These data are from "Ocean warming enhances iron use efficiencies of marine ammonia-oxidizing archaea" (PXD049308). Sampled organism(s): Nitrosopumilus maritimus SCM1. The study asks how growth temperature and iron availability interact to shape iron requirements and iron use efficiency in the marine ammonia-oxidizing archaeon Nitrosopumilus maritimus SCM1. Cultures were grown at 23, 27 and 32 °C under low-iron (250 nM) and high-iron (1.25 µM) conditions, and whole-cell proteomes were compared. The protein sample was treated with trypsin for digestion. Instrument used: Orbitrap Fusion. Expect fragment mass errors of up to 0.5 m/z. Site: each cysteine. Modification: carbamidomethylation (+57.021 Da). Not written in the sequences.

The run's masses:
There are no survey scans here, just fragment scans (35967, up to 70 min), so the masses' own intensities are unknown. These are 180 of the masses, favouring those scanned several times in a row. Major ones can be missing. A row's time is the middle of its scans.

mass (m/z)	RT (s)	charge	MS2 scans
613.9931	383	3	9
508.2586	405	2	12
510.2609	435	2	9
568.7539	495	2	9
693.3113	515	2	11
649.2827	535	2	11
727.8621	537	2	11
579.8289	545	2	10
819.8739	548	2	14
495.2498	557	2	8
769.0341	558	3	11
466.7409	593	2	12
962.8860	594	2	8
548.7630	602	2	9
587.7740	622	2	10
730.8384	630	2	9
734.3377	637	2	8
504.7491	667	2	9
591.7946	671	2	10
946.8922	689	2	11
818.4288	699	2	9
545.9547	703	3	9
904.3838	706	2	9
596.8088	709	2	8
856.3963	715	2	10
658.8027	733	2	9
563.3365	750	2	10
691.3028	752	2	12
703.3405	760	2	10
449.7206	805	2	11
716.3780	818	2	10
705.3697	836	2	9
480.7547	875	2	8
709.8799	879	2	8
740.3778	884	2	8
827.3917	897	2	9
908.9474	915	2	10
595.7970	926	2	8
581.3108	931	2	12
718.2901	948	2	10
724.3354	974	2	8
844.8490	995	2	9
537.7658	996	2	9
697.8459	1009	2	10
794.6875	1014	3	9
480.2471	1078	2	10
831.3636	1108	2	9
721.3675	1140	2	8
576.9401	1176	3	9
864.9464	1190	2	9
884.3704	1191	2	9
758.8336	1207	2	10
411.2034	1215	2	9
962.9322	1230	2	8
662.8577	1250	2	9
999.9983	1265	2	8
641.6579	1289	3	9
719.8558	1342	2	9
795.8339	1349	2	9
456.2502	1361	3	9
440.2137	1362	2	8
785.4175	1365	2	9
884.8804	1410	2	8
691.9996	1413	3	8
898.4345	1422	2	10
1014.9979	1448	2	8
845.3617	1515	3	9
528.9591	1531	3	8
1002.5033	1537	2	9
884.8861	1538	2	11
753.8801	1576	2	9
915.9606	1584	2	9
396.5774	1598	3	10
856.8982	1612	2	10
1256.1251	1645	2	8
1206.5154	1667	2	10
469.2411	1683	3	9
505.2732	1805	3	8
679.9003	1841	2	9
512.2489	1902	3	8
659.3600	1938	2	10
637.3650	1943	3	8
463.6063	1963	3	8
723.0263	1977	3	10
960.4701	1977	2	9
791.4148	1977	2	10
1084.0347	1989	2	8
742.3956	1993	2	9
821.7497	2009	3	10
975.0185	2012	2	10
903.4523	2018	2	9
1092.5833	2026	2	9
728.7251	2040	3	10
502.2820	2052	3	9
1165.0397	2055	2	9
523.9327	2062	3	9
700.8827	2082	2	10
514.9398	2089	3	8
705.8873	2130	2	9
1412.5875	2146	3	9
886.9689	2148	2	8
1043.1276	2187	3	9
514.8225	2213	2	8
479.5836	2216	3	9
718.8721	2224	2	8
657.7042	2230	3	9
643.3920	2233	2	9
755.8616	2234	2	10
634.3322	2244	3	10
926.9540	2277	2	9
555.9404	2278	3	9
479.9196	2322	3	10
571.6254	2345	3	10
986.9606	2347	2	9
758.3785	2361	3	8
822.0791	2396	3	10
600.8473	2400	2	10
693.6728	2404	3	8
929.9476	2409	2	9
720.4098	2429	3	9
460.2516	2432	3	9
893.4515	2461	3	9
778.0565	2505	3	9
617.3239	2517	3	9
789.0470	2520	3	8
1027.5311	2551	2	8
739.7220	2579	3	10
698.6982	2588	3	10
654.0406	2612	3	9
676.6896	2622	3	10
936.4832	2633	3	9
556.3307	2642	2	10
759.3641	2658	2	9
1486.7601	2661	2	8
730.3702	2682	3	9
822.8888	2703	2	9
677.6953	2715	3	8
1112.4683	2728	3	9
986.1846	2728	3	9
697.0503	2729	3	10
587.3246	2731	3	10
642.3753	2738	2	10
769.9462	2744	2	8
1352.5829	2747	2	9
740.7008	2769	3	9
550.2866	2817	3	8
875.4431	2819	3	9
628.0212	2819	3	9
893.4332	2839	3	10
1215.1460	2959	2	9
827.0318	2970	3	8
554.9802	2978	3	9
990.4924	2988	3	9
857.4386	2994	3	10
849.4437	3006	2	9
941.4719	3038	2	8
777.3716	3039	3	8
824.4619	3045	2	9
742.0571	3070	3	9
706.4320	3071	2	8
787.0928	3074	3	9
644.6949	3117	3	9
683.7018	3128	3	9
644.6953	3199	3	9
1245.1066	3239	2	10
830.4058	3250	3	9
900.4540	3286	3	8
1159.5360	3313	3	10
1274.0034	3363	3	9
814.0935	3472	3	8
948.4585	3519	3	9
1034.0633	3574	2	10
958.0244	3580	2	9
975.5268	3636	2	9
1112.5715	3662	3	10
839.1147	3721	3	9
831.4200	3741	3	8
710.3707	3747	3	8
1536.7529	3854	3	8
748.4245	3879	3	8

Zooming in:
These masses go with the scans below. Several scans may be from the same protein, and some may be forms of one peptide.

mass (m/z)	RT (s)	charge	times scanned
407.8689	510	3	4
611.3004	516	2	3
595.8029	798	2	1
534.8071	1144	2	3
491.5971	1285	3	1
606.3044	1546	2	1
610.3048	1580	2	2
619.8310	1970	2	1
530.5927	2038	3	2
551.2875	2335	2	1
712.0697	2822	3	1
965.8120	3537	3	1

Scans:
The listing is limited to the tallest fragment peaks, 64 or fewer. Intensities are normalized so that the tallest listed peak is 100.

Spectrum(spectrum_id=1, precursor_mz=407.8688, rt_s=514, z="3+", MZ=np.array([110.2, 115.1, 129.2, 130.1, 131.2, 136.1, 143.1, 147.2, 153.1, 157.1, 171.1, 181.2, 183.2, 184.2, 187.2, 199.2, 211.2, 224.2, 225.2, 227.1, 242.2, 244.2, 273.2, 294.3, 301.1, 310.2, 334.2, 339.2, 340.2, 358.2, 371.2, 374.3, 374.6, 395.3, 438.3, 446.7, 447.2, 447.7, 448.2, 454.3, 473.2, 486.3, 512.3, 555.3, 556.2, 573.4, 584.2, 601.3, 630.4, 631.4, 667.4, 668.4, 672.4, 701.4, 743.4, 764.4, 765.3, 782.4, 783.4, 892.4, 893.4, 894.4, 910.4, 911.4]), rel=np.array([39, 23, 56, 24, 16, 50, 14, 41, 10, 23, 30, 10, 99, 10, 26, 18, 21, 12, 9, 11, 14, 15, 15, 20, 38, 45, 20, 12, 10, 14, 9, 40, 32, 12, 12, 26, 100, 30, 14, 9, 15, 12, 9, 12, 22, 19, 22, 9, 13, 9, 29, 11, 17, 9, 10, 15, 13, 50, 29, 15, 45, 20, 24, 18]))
Putative IDs:
1. TPIQDGYHYK - 0.99
Identified fragments: 110.2 = H immonium | 129.2 = y1-H2O | 136.1 = Y immonium | 147.2 = y1 | 171.1 = a2 | 181.2 = b2-H2O | 199.2 = b2 | 224.2 = y3²⁺ | 310.2 = y2 | 334.2 = y5²⁺ | 374.3 = y9³⁺ | 447.2 = y3 | 512.3 = y8²⁺ | 555.3 = b5 | 667.4 = y5 | 668.4 = y5 13C | 782.4 = y6 | 783.4 = y6 13C | 910.4 = y7 | 911.4 = y7 13C

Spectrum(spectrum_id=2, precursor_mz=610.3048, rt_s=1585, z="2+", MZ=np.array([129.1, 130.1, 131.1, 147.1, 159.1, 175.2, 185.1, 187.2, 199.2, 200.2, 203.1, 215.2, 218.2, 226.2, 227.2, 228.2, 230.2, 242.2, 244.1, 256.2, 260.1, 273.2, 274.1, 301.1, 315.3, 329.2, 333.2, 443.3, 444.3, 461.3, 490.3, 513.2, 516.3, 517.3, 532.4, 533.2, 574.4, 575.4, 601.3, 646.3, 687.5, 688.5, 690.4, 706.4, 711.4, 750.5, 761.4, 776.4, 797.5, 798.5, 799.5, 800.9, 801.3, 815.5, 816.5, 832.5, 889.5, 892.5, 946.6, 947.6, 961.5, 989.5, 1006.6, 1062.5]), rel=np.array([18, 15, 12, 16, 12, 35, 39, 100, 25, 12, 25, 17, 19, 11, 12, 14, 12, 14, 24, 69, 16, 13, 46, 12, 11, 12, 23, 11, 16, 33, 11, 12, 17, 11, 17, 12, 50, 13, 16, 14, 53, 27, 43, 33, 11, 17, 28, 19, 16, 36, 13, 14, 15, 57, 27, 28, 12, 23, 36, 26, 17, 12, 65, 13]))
Putative IDs:
1. DSAMQLIQDAK - 0.99
Identified fragments: 129.1 = y1-H2O | 147.1 = y1 | 175.2 = a2 | 185.1 = b2-H2O | 203.1 = b2 | 218.2 = y2 | 256.2 = b3-H2O | 274.1 = b3 | 315.3 = y3-H2O | 333.2 = y3 | 443.3 = y4-H2O | 444.3 = y4-NH3 | 461.3 = y4 | 574.4 = y5 | 575.4 = y5 13C | 601.3 = prec-H2O²⁺ | 646.3 = b6 | 687.5 = y6 | 688.5 = y6 13C | 797.5 = y7-H2O | 798.5 = y7-NH3 | 799.5 = y7-NH3 13C | 815.5 = y7 | 816.5 = y7 13C | 946.6 = y8 | 947.6 = y8 13C

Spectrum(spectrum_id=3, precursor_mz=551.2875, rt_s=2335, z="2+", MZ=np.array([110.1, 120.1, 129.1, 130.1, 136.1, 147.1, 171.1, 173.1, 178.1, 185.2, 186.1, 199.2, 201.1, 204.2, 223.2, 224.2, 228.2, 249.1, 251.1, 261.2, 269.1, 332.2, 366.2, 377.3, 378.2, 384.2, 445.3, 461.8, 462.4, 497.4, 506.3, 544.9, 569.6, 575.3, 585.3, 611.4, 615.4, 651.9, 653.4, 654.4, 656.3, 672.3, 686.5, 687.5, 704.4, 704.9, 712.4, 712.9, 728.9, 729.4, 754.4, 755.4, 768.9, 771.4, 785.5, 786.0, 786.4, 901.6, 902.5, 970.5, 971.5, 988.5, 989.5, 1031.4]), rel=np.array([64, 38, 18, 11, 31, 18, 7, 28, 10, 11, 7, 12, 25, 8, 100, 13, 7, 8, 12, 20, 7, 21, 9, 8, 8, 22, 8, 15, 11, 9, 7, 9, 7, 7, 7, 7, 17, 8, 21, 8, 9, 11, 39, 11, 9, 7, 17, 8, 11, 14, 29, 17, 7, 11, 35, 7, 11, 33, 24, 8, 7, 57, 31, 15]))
Putative IDs:
1. ISFTFEMVK - 0.99
Identified fragments: 120.1 = F immonium | 129.1 = y1-H2O | 147.1 = y1 | 173.1 = a2 | 201.1 = b2 | 228.2 = y2-H2O | 377.3 = y3 | 506.3 = y4 | 653.4 = y5 | 654.4 = y5 13C | 754.4 = y6 | 755.4 = y6 13C | 901.6 = y7 | 902.5 = y7 13C | 970.5 = y8-H2O | 988.5 = y8 | 989.5 = y8 13C

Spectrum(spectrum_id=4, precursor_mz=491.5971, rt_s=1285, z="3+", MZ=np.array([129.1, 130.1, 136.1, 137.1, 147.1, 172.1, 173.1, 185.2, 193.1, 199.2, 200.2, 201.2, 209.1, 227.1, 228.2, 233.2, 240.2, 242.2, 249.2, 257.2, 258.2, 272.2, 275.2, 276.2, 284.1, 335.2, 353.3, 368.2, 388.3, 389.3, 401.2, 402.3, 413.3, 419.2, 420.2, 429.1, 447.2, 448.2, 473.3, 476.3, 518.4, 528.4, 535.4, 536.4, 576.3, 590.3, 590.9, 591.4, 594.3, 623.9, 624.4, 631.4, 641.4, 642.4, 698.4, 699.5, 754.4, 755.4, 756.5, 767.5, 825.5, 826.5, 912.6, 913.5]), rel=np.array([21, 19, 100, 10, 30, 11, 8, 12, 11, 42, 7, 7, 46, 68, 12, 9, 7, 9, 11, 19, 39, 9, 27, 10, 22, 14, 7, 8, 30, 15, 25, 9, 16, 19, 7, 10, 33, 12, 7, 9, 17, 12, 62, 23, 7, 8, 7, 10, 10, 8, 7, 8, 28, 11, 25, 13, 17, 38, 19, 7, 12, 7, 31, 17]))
Putative IDs:
1. IINGYSAIIDHEK - 0.99
Identified fragments: 129.1 = y1-H2O | 136.1 = Y immonium | 147.1 = y1 | 199.2 = a2 | 209.1 = b2-H2O | 227.1 = b2 | 258.2 = y2-H2O | 276.2 = y2 | 413.3 = y3 | 473.3 = b9²⁺ | 528.4 = y4 | 590.3 = b11-H2O²⁺ | 623.9 = y11²⁺ | 631.4 = b6-NH3 | 641.4 = y5 | 642.4 = y5 13C | 754.4 = y6 | 825.5 = y7 | 826.5 = y7 13C | 912.6 = y8 | 913.5 = y8 13C

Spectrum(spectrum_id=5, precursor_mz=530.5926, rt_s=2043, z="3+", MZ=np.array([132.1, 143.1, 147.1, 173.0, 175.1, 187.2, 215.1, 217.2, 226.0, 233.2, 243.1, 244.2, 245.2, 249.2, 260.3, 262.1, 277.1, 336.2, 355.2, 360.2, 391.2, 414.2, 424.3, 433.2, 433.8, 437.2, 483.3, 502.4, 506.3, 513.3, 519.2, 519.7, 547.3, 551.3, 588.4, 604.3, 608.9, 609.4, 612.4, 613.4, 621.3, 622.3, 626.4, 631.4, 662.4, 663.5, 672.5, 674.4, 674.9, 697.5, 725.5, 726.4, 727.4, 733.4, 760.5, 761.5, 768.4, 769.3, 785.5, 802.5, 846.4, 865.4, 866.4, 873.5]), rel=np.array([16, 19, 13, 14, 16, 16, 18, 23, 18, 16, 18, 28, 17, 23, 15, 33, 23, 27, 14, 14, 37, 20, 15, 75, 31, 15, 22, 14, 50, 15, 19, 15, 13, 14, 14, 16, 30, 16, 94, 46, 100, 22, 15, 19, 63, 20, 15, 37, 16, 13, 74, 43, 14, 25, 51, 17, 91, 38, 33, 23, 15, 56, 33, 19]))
Putative IDs:
1. VVHFEIPFDDESR - 0.99
Identified fragments: 175.1 = y1 | 244.2 = y2-H2O | 262.1 = y2 | 336.2 = b3 | 391.2 = y3 | 433.2 = y7²⁺ | 483.3 = b4 | 506.3 = y4 | 604.3 = y5-NH3 | 612.4 = b5 | 613.4 = b5 13C | 621.3 = y5 | 622.3 = y5 13C | 725.5 = b6 | 726.4 = b6 13C | 768.4 = y6 | 769.3 = y6 13C | 865.4 = y7 | 866.4 = y7 13C

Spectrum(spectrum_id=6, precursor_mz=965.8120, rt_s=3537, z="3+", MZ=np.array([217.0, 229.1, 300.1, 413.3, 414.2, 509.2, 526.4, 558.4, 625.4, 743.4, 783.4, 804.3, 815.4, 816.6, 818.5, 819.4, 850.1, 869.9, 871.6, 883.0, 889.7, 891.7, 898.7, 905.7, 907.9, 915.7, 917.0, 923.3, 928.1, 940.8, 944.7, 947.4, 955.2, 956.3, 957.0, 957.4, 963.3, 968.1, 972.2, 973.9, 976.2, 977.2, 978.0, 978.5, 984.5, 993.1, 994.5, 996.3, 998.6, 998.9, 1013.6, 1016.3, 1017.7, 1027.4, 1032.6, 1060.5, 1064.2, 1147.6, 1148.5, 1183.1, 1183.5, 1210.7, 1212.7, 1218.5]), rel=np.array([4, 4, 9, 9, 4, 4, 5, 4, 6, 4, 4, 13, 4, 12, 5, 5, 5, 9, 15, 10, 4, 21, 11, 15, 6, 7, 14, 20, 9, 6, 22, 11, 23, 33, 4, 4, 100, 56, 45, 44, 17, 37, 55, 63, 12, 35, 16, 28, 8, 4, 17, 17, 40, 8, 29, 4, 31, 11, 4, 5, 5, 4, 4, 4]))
Putative IDs:
1. NNALLVADLPFMSYQASIEDAINNSGK - 0.90
Identified fragments: 229.1 = b2 | 300.1 = b3 | 413.3 = b4 | 509.2 = b5-NH3 | 526.4 = b5 | 625.4 = b6 | 783.4 = a8 | 818.5 = y8 | 947.4 = y9 | 1060.5 = y10 | 1147.6 = y11 | 1148.5 = y11 13C | 1218.5 = y12

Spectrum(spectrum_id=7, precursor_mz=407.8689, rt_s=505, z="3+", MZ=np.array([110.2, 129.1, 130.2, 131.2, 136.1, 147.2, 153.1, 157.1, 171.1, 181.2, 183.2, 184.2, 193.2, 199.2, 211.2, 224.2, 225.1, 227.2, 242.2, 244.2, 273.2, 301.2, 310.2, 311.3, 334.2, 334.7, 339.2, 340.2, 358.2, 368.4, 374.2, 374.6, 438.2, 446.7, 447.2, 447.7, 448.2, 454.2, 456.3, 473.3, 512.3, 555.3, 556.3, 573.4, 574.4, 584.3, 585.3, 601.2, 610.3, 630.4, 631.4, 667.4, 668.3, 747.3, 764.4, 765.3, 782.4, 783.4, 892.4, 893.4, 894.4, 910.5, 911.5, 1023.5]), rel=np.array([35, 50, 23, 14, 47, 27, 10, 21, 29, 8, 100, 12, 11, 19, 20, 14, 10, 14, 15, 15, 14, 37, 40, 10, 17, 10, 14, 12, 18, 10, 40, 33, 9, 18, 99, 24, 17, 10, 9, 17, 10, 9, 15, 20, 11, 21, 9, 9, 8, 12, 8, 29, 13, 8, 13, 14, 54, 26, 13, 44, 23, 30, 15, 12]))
The same precursor as scan 1 and at about the same time. Shared peaks include scan 1's y3, y3²⁺, y5, y5²⁺, y6, y7, y8²⁺ and y9³⁺.
Putative IDs:
1. TPIQDGYHYK - 0.99
Identified fragments: 110.2 = H immonium | 129.1 = y1-H2O | 136.1 = Y immonium | 147.2 = y1 | 171.1 = a2 | 181.2 = b2-H2O | 199.2 = b2 | 224.2 = y3²⁺ | 310.2 = y2 | 334.2 = y5²⁺ | 374.2 = y9³⁺ | 447.2 = y3 | 512.3 = y8²⁺ | 555.3 = b5 | 610.3 = y4 | 667.4 = y5 | 668.3 = y5 13C | 747.3 = a7 | 765.3 = y6-NH3 | 782.4 = y6 | 783.4 = y6 13C | 892.4 = y7-H2O | 910.5 = y7 | 911.5 = y7 13C | 1023.5 = y8

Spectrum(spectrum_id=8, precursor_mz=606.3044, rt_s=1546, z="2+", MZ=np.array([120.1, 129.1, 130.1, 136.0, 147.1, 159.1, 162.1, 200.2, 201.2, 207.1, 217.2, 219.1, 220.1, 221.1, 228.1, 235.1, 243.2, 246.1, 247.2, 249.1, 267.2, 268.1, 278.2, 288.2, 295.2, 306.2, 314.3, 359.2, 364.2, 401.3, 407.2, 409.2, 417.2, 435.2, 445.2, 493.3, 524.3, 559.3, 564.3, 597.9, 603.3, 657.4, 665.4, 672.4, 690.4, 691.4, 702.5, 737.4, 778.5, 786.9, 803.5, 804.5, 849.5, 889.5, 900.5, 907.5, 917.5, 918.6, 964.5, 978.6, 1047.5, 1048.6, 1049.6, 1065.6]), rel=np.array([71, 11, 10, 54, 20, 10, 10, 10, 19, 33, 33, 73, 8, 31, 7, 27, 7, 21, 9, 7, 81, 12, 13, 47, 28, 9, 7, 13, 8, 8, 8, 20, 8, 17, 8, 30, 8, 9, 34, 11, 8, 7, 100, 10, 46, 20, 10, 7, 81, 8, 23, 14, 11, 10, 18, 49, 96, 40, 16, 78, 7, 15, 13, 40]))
Putative IDs:
1. YMNLSEDIVK - 0.99
Identified fragments: 129.1 = y1-H2O | 147.1 = y1 | 228.1 = y2-H2O | 246.1 = y2 | 267.2 = a2 | 295.2 = b2 | 359.2 = y3 | 409.2 = b3 | 603.3 = y5 | 672.4 = y6-H2O | 690.4 = y6 | 691.4 = y6 13C | 803.5 = y7 | 804.5 = y7 13C | 900.5 = y8-NH3 | 917.5 = y8 | 918.6 = y8 13C | 1047.5 = b9-H2O | 1048.6 = y9 | 1065.6 = b9

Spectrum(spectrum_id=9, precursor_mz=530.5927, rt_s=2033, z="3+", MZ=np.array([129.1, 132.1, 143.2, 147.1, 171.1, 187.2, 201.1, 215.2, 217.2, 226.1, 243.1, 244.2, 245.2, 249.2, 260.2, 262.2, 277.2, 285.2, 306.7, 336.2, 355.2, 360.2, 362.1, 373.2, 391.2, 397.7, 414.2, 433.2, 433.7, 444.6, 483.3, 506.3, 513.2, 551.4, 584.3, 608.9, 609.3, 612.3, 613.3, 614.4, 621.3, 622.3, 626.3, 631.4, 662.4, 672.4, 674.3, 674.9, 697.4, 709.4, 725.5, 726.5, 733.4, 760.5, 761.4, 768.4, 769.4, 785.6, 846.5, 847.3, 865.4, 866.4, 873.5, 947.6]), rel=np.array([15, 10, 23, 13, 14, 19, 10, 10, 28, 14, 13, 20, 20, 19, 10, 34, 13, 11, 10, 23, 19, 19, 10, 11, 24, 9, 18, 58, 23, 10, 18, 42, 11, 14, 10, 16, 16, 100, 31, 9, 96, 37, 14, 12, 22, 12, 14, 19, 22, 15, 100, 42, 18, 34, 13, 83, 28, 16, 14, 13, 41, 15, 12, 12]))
The same precursor as scan 5 and at about the same time. Shared peaks include that scan's b6, y2, y3, y4, y5, y6, y7 and y7²⁺.
Putative IDs:
1. VVHFEIPFDDESR - 0.99
Identified fragments: 244.2 = y2-H2O | 262.2 = y2 | 306.7 = b5²⁺ | 336.2 = b3 | 373.2 = y3-H2O | 391.2 = y3 | 433.2 = y7²⁺ | 483.3 = b4 | 506.3 = y4 | 584.3 = a5 | 612.3 = b5 | 613.3 = b5 13C | 621.3 = y5 | 622.3 = y5 13C | 725.5 = b6 | 726.5 = b6 13C | 768.4 = y6 | 769.4 = y6 13C | 865.4 = y7 | 866.4 = y7 13C

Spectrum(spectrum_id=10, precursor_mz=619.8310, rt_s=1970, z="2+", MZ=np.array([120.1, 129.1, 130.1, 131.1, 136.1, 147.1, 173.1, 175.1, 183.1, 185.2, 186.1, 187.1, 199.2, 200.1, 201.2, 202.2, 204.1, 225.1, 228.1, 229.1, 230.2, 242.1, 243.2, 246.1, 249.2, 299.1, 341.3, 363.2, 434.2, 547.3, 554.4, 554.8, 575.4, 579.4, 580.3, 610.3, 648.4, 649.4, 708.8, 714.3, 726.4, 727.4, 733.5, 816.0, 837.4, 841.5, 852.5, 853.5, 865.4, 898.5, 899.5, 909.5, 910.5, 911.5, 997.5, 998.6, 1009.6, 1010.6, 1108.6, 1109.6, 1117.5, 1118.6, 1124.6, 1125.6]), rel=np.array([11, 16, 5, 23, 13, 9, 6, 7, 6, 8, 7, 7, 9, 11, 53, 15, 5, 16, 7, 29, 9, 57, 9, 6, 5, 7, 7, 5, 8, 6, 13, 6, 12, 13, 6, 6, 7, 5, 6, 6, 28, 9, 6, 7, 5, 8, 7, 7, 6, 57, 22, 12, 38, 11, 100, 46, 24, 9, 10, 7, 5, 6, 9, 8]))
Putative IDs:
1. IQVGDFGLYAR - 0.99
Identified fragments: 120.1 = F immonium | 136.1 = Y immonium | 175.1 = y1 | 225.1 = b2-NH3 | 228.1 = y2-H2O | 229.1 = y2-NH3 | 242.1 = b2 | 246.1 = y2 | 341.3 = b3 | 554.4 = y10-H2O²⁺ | 579.4 = y5 | 580.3 = y5 13C | 726.4 = y6 | 727.4 = y6 13C | 841.5 = y7 | 898.5 = y8 | 899.5 = y8 13C | 997.5 = y9 | 998.6 = y9 13C | 1108.6 = y10-NH3 | 1109.6 = y10-NH3 13C

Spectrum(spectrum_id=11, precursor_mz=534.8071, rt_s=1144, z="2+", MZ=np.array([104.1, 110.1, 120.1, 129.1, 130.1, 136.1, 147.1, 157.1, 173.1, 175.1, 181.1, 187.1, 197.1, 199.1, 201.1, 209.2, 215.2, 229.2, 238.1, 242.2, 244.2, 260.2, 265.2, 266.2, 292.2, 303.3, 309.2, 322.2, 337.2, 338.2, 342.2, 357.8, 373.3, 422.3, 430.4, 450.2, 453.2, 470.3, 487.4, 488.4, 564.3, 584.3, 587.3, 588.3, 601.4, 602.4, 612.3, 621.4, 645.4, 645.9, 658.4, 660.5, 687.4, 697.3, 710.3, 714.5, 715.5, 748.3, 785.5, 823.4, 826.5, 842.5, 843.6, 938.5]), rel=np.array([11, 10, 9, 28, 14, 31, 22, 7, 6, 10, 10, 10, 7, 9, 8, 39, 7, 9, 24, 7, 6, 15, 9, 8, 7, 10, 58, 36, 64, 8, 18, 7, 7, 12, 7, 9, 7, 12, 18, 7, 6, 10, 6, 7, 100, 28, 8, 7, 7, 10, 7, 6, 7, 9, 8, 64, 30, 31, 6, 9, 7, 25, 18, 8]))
Putative IDs:
1. EPGAINGGLLK - 0.99
Identified fragments: 129.1 = y1-H2O | 147.1 = y1 | 199.1 = a2 | 209.2 = b2-H2O | 242.2 = y2-H2O | 244.2 = y5²⁺ | 260.2 = y2 | 337.2 = b4-H2O | 357.8 = y7²⁺ | 373.3 = y3 | 430.4 = y4 | 450.2 = b5-H2O | 470.3 = y5-NH3 or y10²⁺ | 487.4 = y5 | 488.4 = y5 13C | 564.3 = b6-H2O | 584.3 = y6-NH3 | 601.4 = y6 | 602.4 = y6 13C | 621.4 = b7-H2O | 714.5 = y7 | 715.5 = y7 13C | 785.5 = y8 | 842.5 = y9

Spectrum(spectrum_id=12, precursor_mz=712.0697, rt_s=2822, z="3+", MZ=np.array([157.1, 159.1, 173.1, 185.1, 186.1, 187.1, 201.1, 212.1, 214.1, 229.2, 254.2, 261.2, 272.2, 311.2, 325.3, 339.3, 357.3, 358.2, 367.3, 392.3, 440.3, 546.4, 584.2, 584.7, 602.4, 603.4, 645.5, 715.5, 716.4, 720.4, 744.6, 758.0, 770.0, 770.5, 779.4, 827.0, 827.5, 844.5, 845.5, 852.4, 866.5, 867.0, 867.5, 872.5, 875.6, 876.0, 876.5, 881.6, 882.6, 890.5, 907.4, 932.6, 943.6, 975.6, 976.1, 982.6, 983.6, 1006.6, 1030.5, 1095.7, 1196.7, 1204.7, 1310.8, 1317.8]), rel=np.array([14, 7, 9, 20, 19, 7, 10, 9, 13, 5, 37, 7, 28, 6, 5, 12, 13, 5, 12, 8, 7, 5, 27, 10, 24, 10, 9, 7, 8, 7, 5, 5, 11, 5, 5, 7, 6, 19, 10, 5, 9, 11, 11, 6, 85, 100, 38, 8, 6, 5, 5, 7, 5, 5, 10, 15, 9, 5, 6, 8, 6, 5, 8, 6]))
Putative IDs:
1. LASIPNVENTITHVVLNTAK - 0.99
Identified fragments: 157.1 = a2 | 185.1 = b2 | 201.1 = y2-NH3 | 254.2 = b3-H2O | 272.2 = b3 | 357.3 = a4 | 367.3 = b4-H2O | 546.4 = y5 | 584.2 = y16³⁺ | 645.5 = y6 | 720.4 = y13²⁺ | 744.6 = y7 | 770.0 = y14²⁺ | 827.0 = y15²⁺ | 866.5 = y16-H2O²⁺ | 875.6 = y16²⁺ | 881.6 = y8 | 975.6 = y18²⁺ | 982.6 = y9 | 983.6 = y9 13C | 1095.7 = y10 | 1196.7 = y11 | 1310.8 = y12

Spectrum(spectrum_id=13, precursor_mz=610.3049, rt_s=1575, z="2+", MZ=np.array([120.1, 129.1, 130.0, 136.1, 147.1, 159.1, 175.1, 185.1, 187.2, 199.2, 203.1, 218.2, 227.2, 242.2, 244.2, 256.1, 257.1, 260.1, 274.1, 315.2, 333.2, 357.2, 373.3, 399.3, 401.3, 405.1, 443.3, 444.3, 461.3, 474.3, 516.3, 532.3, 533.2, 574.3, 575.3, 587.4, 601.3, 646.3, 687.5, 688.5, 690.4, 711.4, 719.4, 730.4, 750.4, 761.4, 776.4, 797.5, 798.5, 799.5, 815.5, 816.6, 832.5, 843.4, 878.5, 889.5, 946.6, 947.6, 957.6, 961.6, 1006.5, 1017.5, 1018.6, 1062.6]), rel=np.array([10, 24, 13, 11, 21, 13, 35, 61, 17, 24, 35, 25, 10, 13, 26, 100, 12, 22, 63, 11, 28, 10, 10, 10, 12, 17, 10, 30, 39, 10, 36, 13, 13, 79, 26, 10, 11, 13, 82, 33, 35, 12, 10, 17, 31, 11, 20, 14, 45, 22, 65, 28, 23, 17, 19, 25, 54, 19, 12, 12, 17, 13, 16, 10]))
Same precursor as scan 2 and at about the same time. Recurring here: that scan's y1, y2, y3, y4, y5, y6, y7 and y8.
Putative IDs:
1. DSAMQLIQDAK - 0.99
Identified fragments: 147.1 = y1 | 175.1 = a2 | 185.1 = b2-H2O | 203.1 = b2 | 218.2 = y2 | 256.1 = b3-H2O | 274.1 = b3 | 315.2 = y3-H2O | 333.2 = y3 | 405.1 = b4 | 443.3 = y4-H2O | 444.3 = y4-NH3 | 461.3 = y4 | 574.3 = y5 | 575.3 = y5 13C | 601.3 = prec-H2O²⁺ | 646.3 = b6 | 687.5 = y6 | 688.5 = y6 13C | 797.5 = y7-H2O | 798.5 = y7-NH3 | 799.5 = y7-NH3 13C | 815.5 = y7 | 816.6 = y7 13C | 946.6 = y8 | 947.6 = y8 13C | 1017.5 = y9

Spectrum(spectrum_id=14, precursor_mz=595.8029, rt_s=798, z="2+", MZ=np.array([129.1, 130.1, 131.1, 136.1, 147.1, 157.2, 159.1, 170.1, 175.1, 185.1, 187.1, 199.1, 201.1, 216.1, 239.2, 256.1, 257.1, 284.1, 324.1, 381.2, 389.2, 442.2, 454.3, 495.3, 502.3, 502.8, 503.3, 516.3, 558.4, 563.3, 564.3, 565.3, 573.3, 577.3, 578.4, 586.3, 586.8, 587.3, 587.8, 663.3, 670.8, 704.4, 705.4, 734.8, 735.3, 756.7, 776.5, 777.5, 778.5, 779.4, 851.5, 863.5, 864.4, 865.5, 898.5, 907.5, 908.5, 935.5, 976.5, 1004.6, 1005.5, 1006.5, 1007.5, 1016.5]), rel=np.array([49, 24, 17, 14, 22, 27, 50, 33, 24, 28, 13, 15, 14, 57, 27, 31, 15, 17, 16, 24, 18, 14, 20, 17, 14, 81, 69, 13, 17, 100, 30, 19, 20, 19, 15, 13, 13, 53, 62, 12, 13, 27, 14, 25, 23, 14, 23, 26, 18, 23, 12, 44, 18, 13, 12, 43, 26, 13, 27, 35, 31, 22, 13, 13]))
Putative IDs:
1. WPGATDPYKR - 0.99
Identified fragments: 136.1 = Y immonium | 157.2 = y1-H2O | 175.1 = y1 | 256.1 = a2 | 284.1 = b2 | 454.3 = y8²⁺ | 495.3 = b5-H2O | 502.8 = y9²⁺ | 563.3 = y4 | 564.3 = y4 13C | 586.8 = prec-H2O²⁺ | 587.8 = prec-NH3²⁺ | 779.4 = y6 | 907.5 = y8 | 908.5 = y8 13C | 1004.6 = y9 | 1016.5 = b9

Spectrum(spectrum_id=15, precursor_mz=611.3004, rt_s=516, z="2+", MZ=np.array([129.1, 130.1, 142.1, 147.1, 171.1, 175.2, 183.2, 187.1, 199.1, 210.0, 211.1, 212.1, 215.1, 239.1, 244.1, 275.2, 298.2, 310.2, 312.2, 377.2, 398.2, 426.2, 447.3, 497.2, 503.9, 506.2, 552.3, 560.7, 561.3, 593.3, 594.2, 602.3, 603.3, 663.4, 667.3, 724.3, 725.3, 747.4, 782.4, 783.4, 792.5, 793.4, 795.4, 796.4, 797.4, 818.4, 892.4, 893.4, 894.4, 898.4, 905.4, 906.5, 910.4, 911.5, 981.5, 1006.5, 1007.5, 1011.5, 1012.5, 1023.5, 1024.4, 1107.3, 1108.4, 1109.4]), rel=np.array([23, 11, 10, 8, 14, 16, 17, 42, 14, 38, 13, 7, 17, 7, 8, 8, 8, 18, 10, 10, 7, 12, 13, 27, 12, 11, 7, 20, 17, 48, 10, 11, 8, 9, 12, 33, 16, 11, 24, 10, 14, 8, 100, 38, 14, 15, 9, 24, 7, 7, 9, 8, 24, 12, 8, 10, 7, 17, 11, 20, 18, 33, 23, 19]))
The same neutral mass as scan 7, at another charge and at about the same time. Recurring here: scan 7's b2, y1, y2, y3, y5, y6, y7 and y8.
Putative IDs:
1. TPIQDGYHYK - 0.99
Identified fragments: 129.1 = y1-H2O | 147.1 = y1 | 171.1 = a2 | 199.1 = b2 | 310.2 = y2 | 312.2 = b3 | 447.3 = y3 | 560.7 = y9²⁺ | 593.3 = y4-NH3 | 602.3 = prec-H2O²⁺ | 667.3 = y5 | 782.4 = y6 | 783.4 = y6 13C | 892.4 = y7-H2O | 893.4 = y7-NH3 | 910.4 = y7 | 911.5 = y7 13C | 1006.5 = y8-NH3 | 1007.5 = y8-NH3 13C | 1023.5 = y8

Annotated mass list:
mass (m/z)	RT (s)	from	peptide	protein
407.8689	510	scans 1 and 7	TPIQDGYHYK	Uncharacterized protein (A9A4U7)
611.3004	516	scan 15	TPIQDGYHYK	Uncharacterized protein (A9A4U7)
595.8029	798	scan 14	WPGATDPYKR	Uncharacterized protein (A9A4U7)
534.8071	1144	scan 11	EPGAINGGLLK	Glyoxalase/bleomycin resistance protein/dioxygenase (A9A3U7)
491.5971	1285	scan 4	IINGYSAIIDHEK	Transcriptional regulator, AsnC family (A9A4E5)
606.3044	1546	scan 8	YMNLSEDIVK	panB
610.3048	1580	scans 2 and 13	DSAMQLIQDAK	panB
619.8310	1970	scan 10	IQVGDFGLYAR	Glyoxalase/bleomycin resistance protein/dioxygenase (A9A3U7)
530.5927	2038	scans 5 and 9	VVHFEIPFDDESR	Glyoxalase/bleomycin resistance protein/dioxygenase (A9A3U7)
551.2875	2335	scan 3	ISFTFEMVK	Uncharacterized protein (A9A4U7)
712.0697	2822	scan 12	LASIPNVENTITHVVLNTAK	Transcriptional regulator, AsnC family (A9A4E5)
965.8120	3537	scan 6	NNALLVADLPFMSYQASIEDAINNSGK	panB

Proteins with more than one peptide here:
- Scans 1, 3, 7, 14 and 15: 3 peptides of Uncharacterized protein (Nmar_1505, A9A4U7). These scans cover residues 3-12, 59-67 and 143-152 of its 172 residues.
- Scans 2, 6, 8 and 13: 3 peptides of 3-methyl-2-oxobutanoate hydroxymethyltransferase (panB, A9A2T9). These scans cover residues 76-102, 158-168 and 233-242 of its 279 residues.
- Scans 4 and 12: 2 peptides of Transcriptional regulator, AsnC family (Nmar_0738, A9A4E5). These scans cover residues 48-60 and 122-141 of its 147 residues.
- Scans 5, 9, 10 and 11: 3 peptides of Glyoxalase/bleomycin resistance protein/dioxygenase (Nmar_1463, A9A3U7). These scans cover residues 4-16, 53-63 and 99-109 of its 127 residues.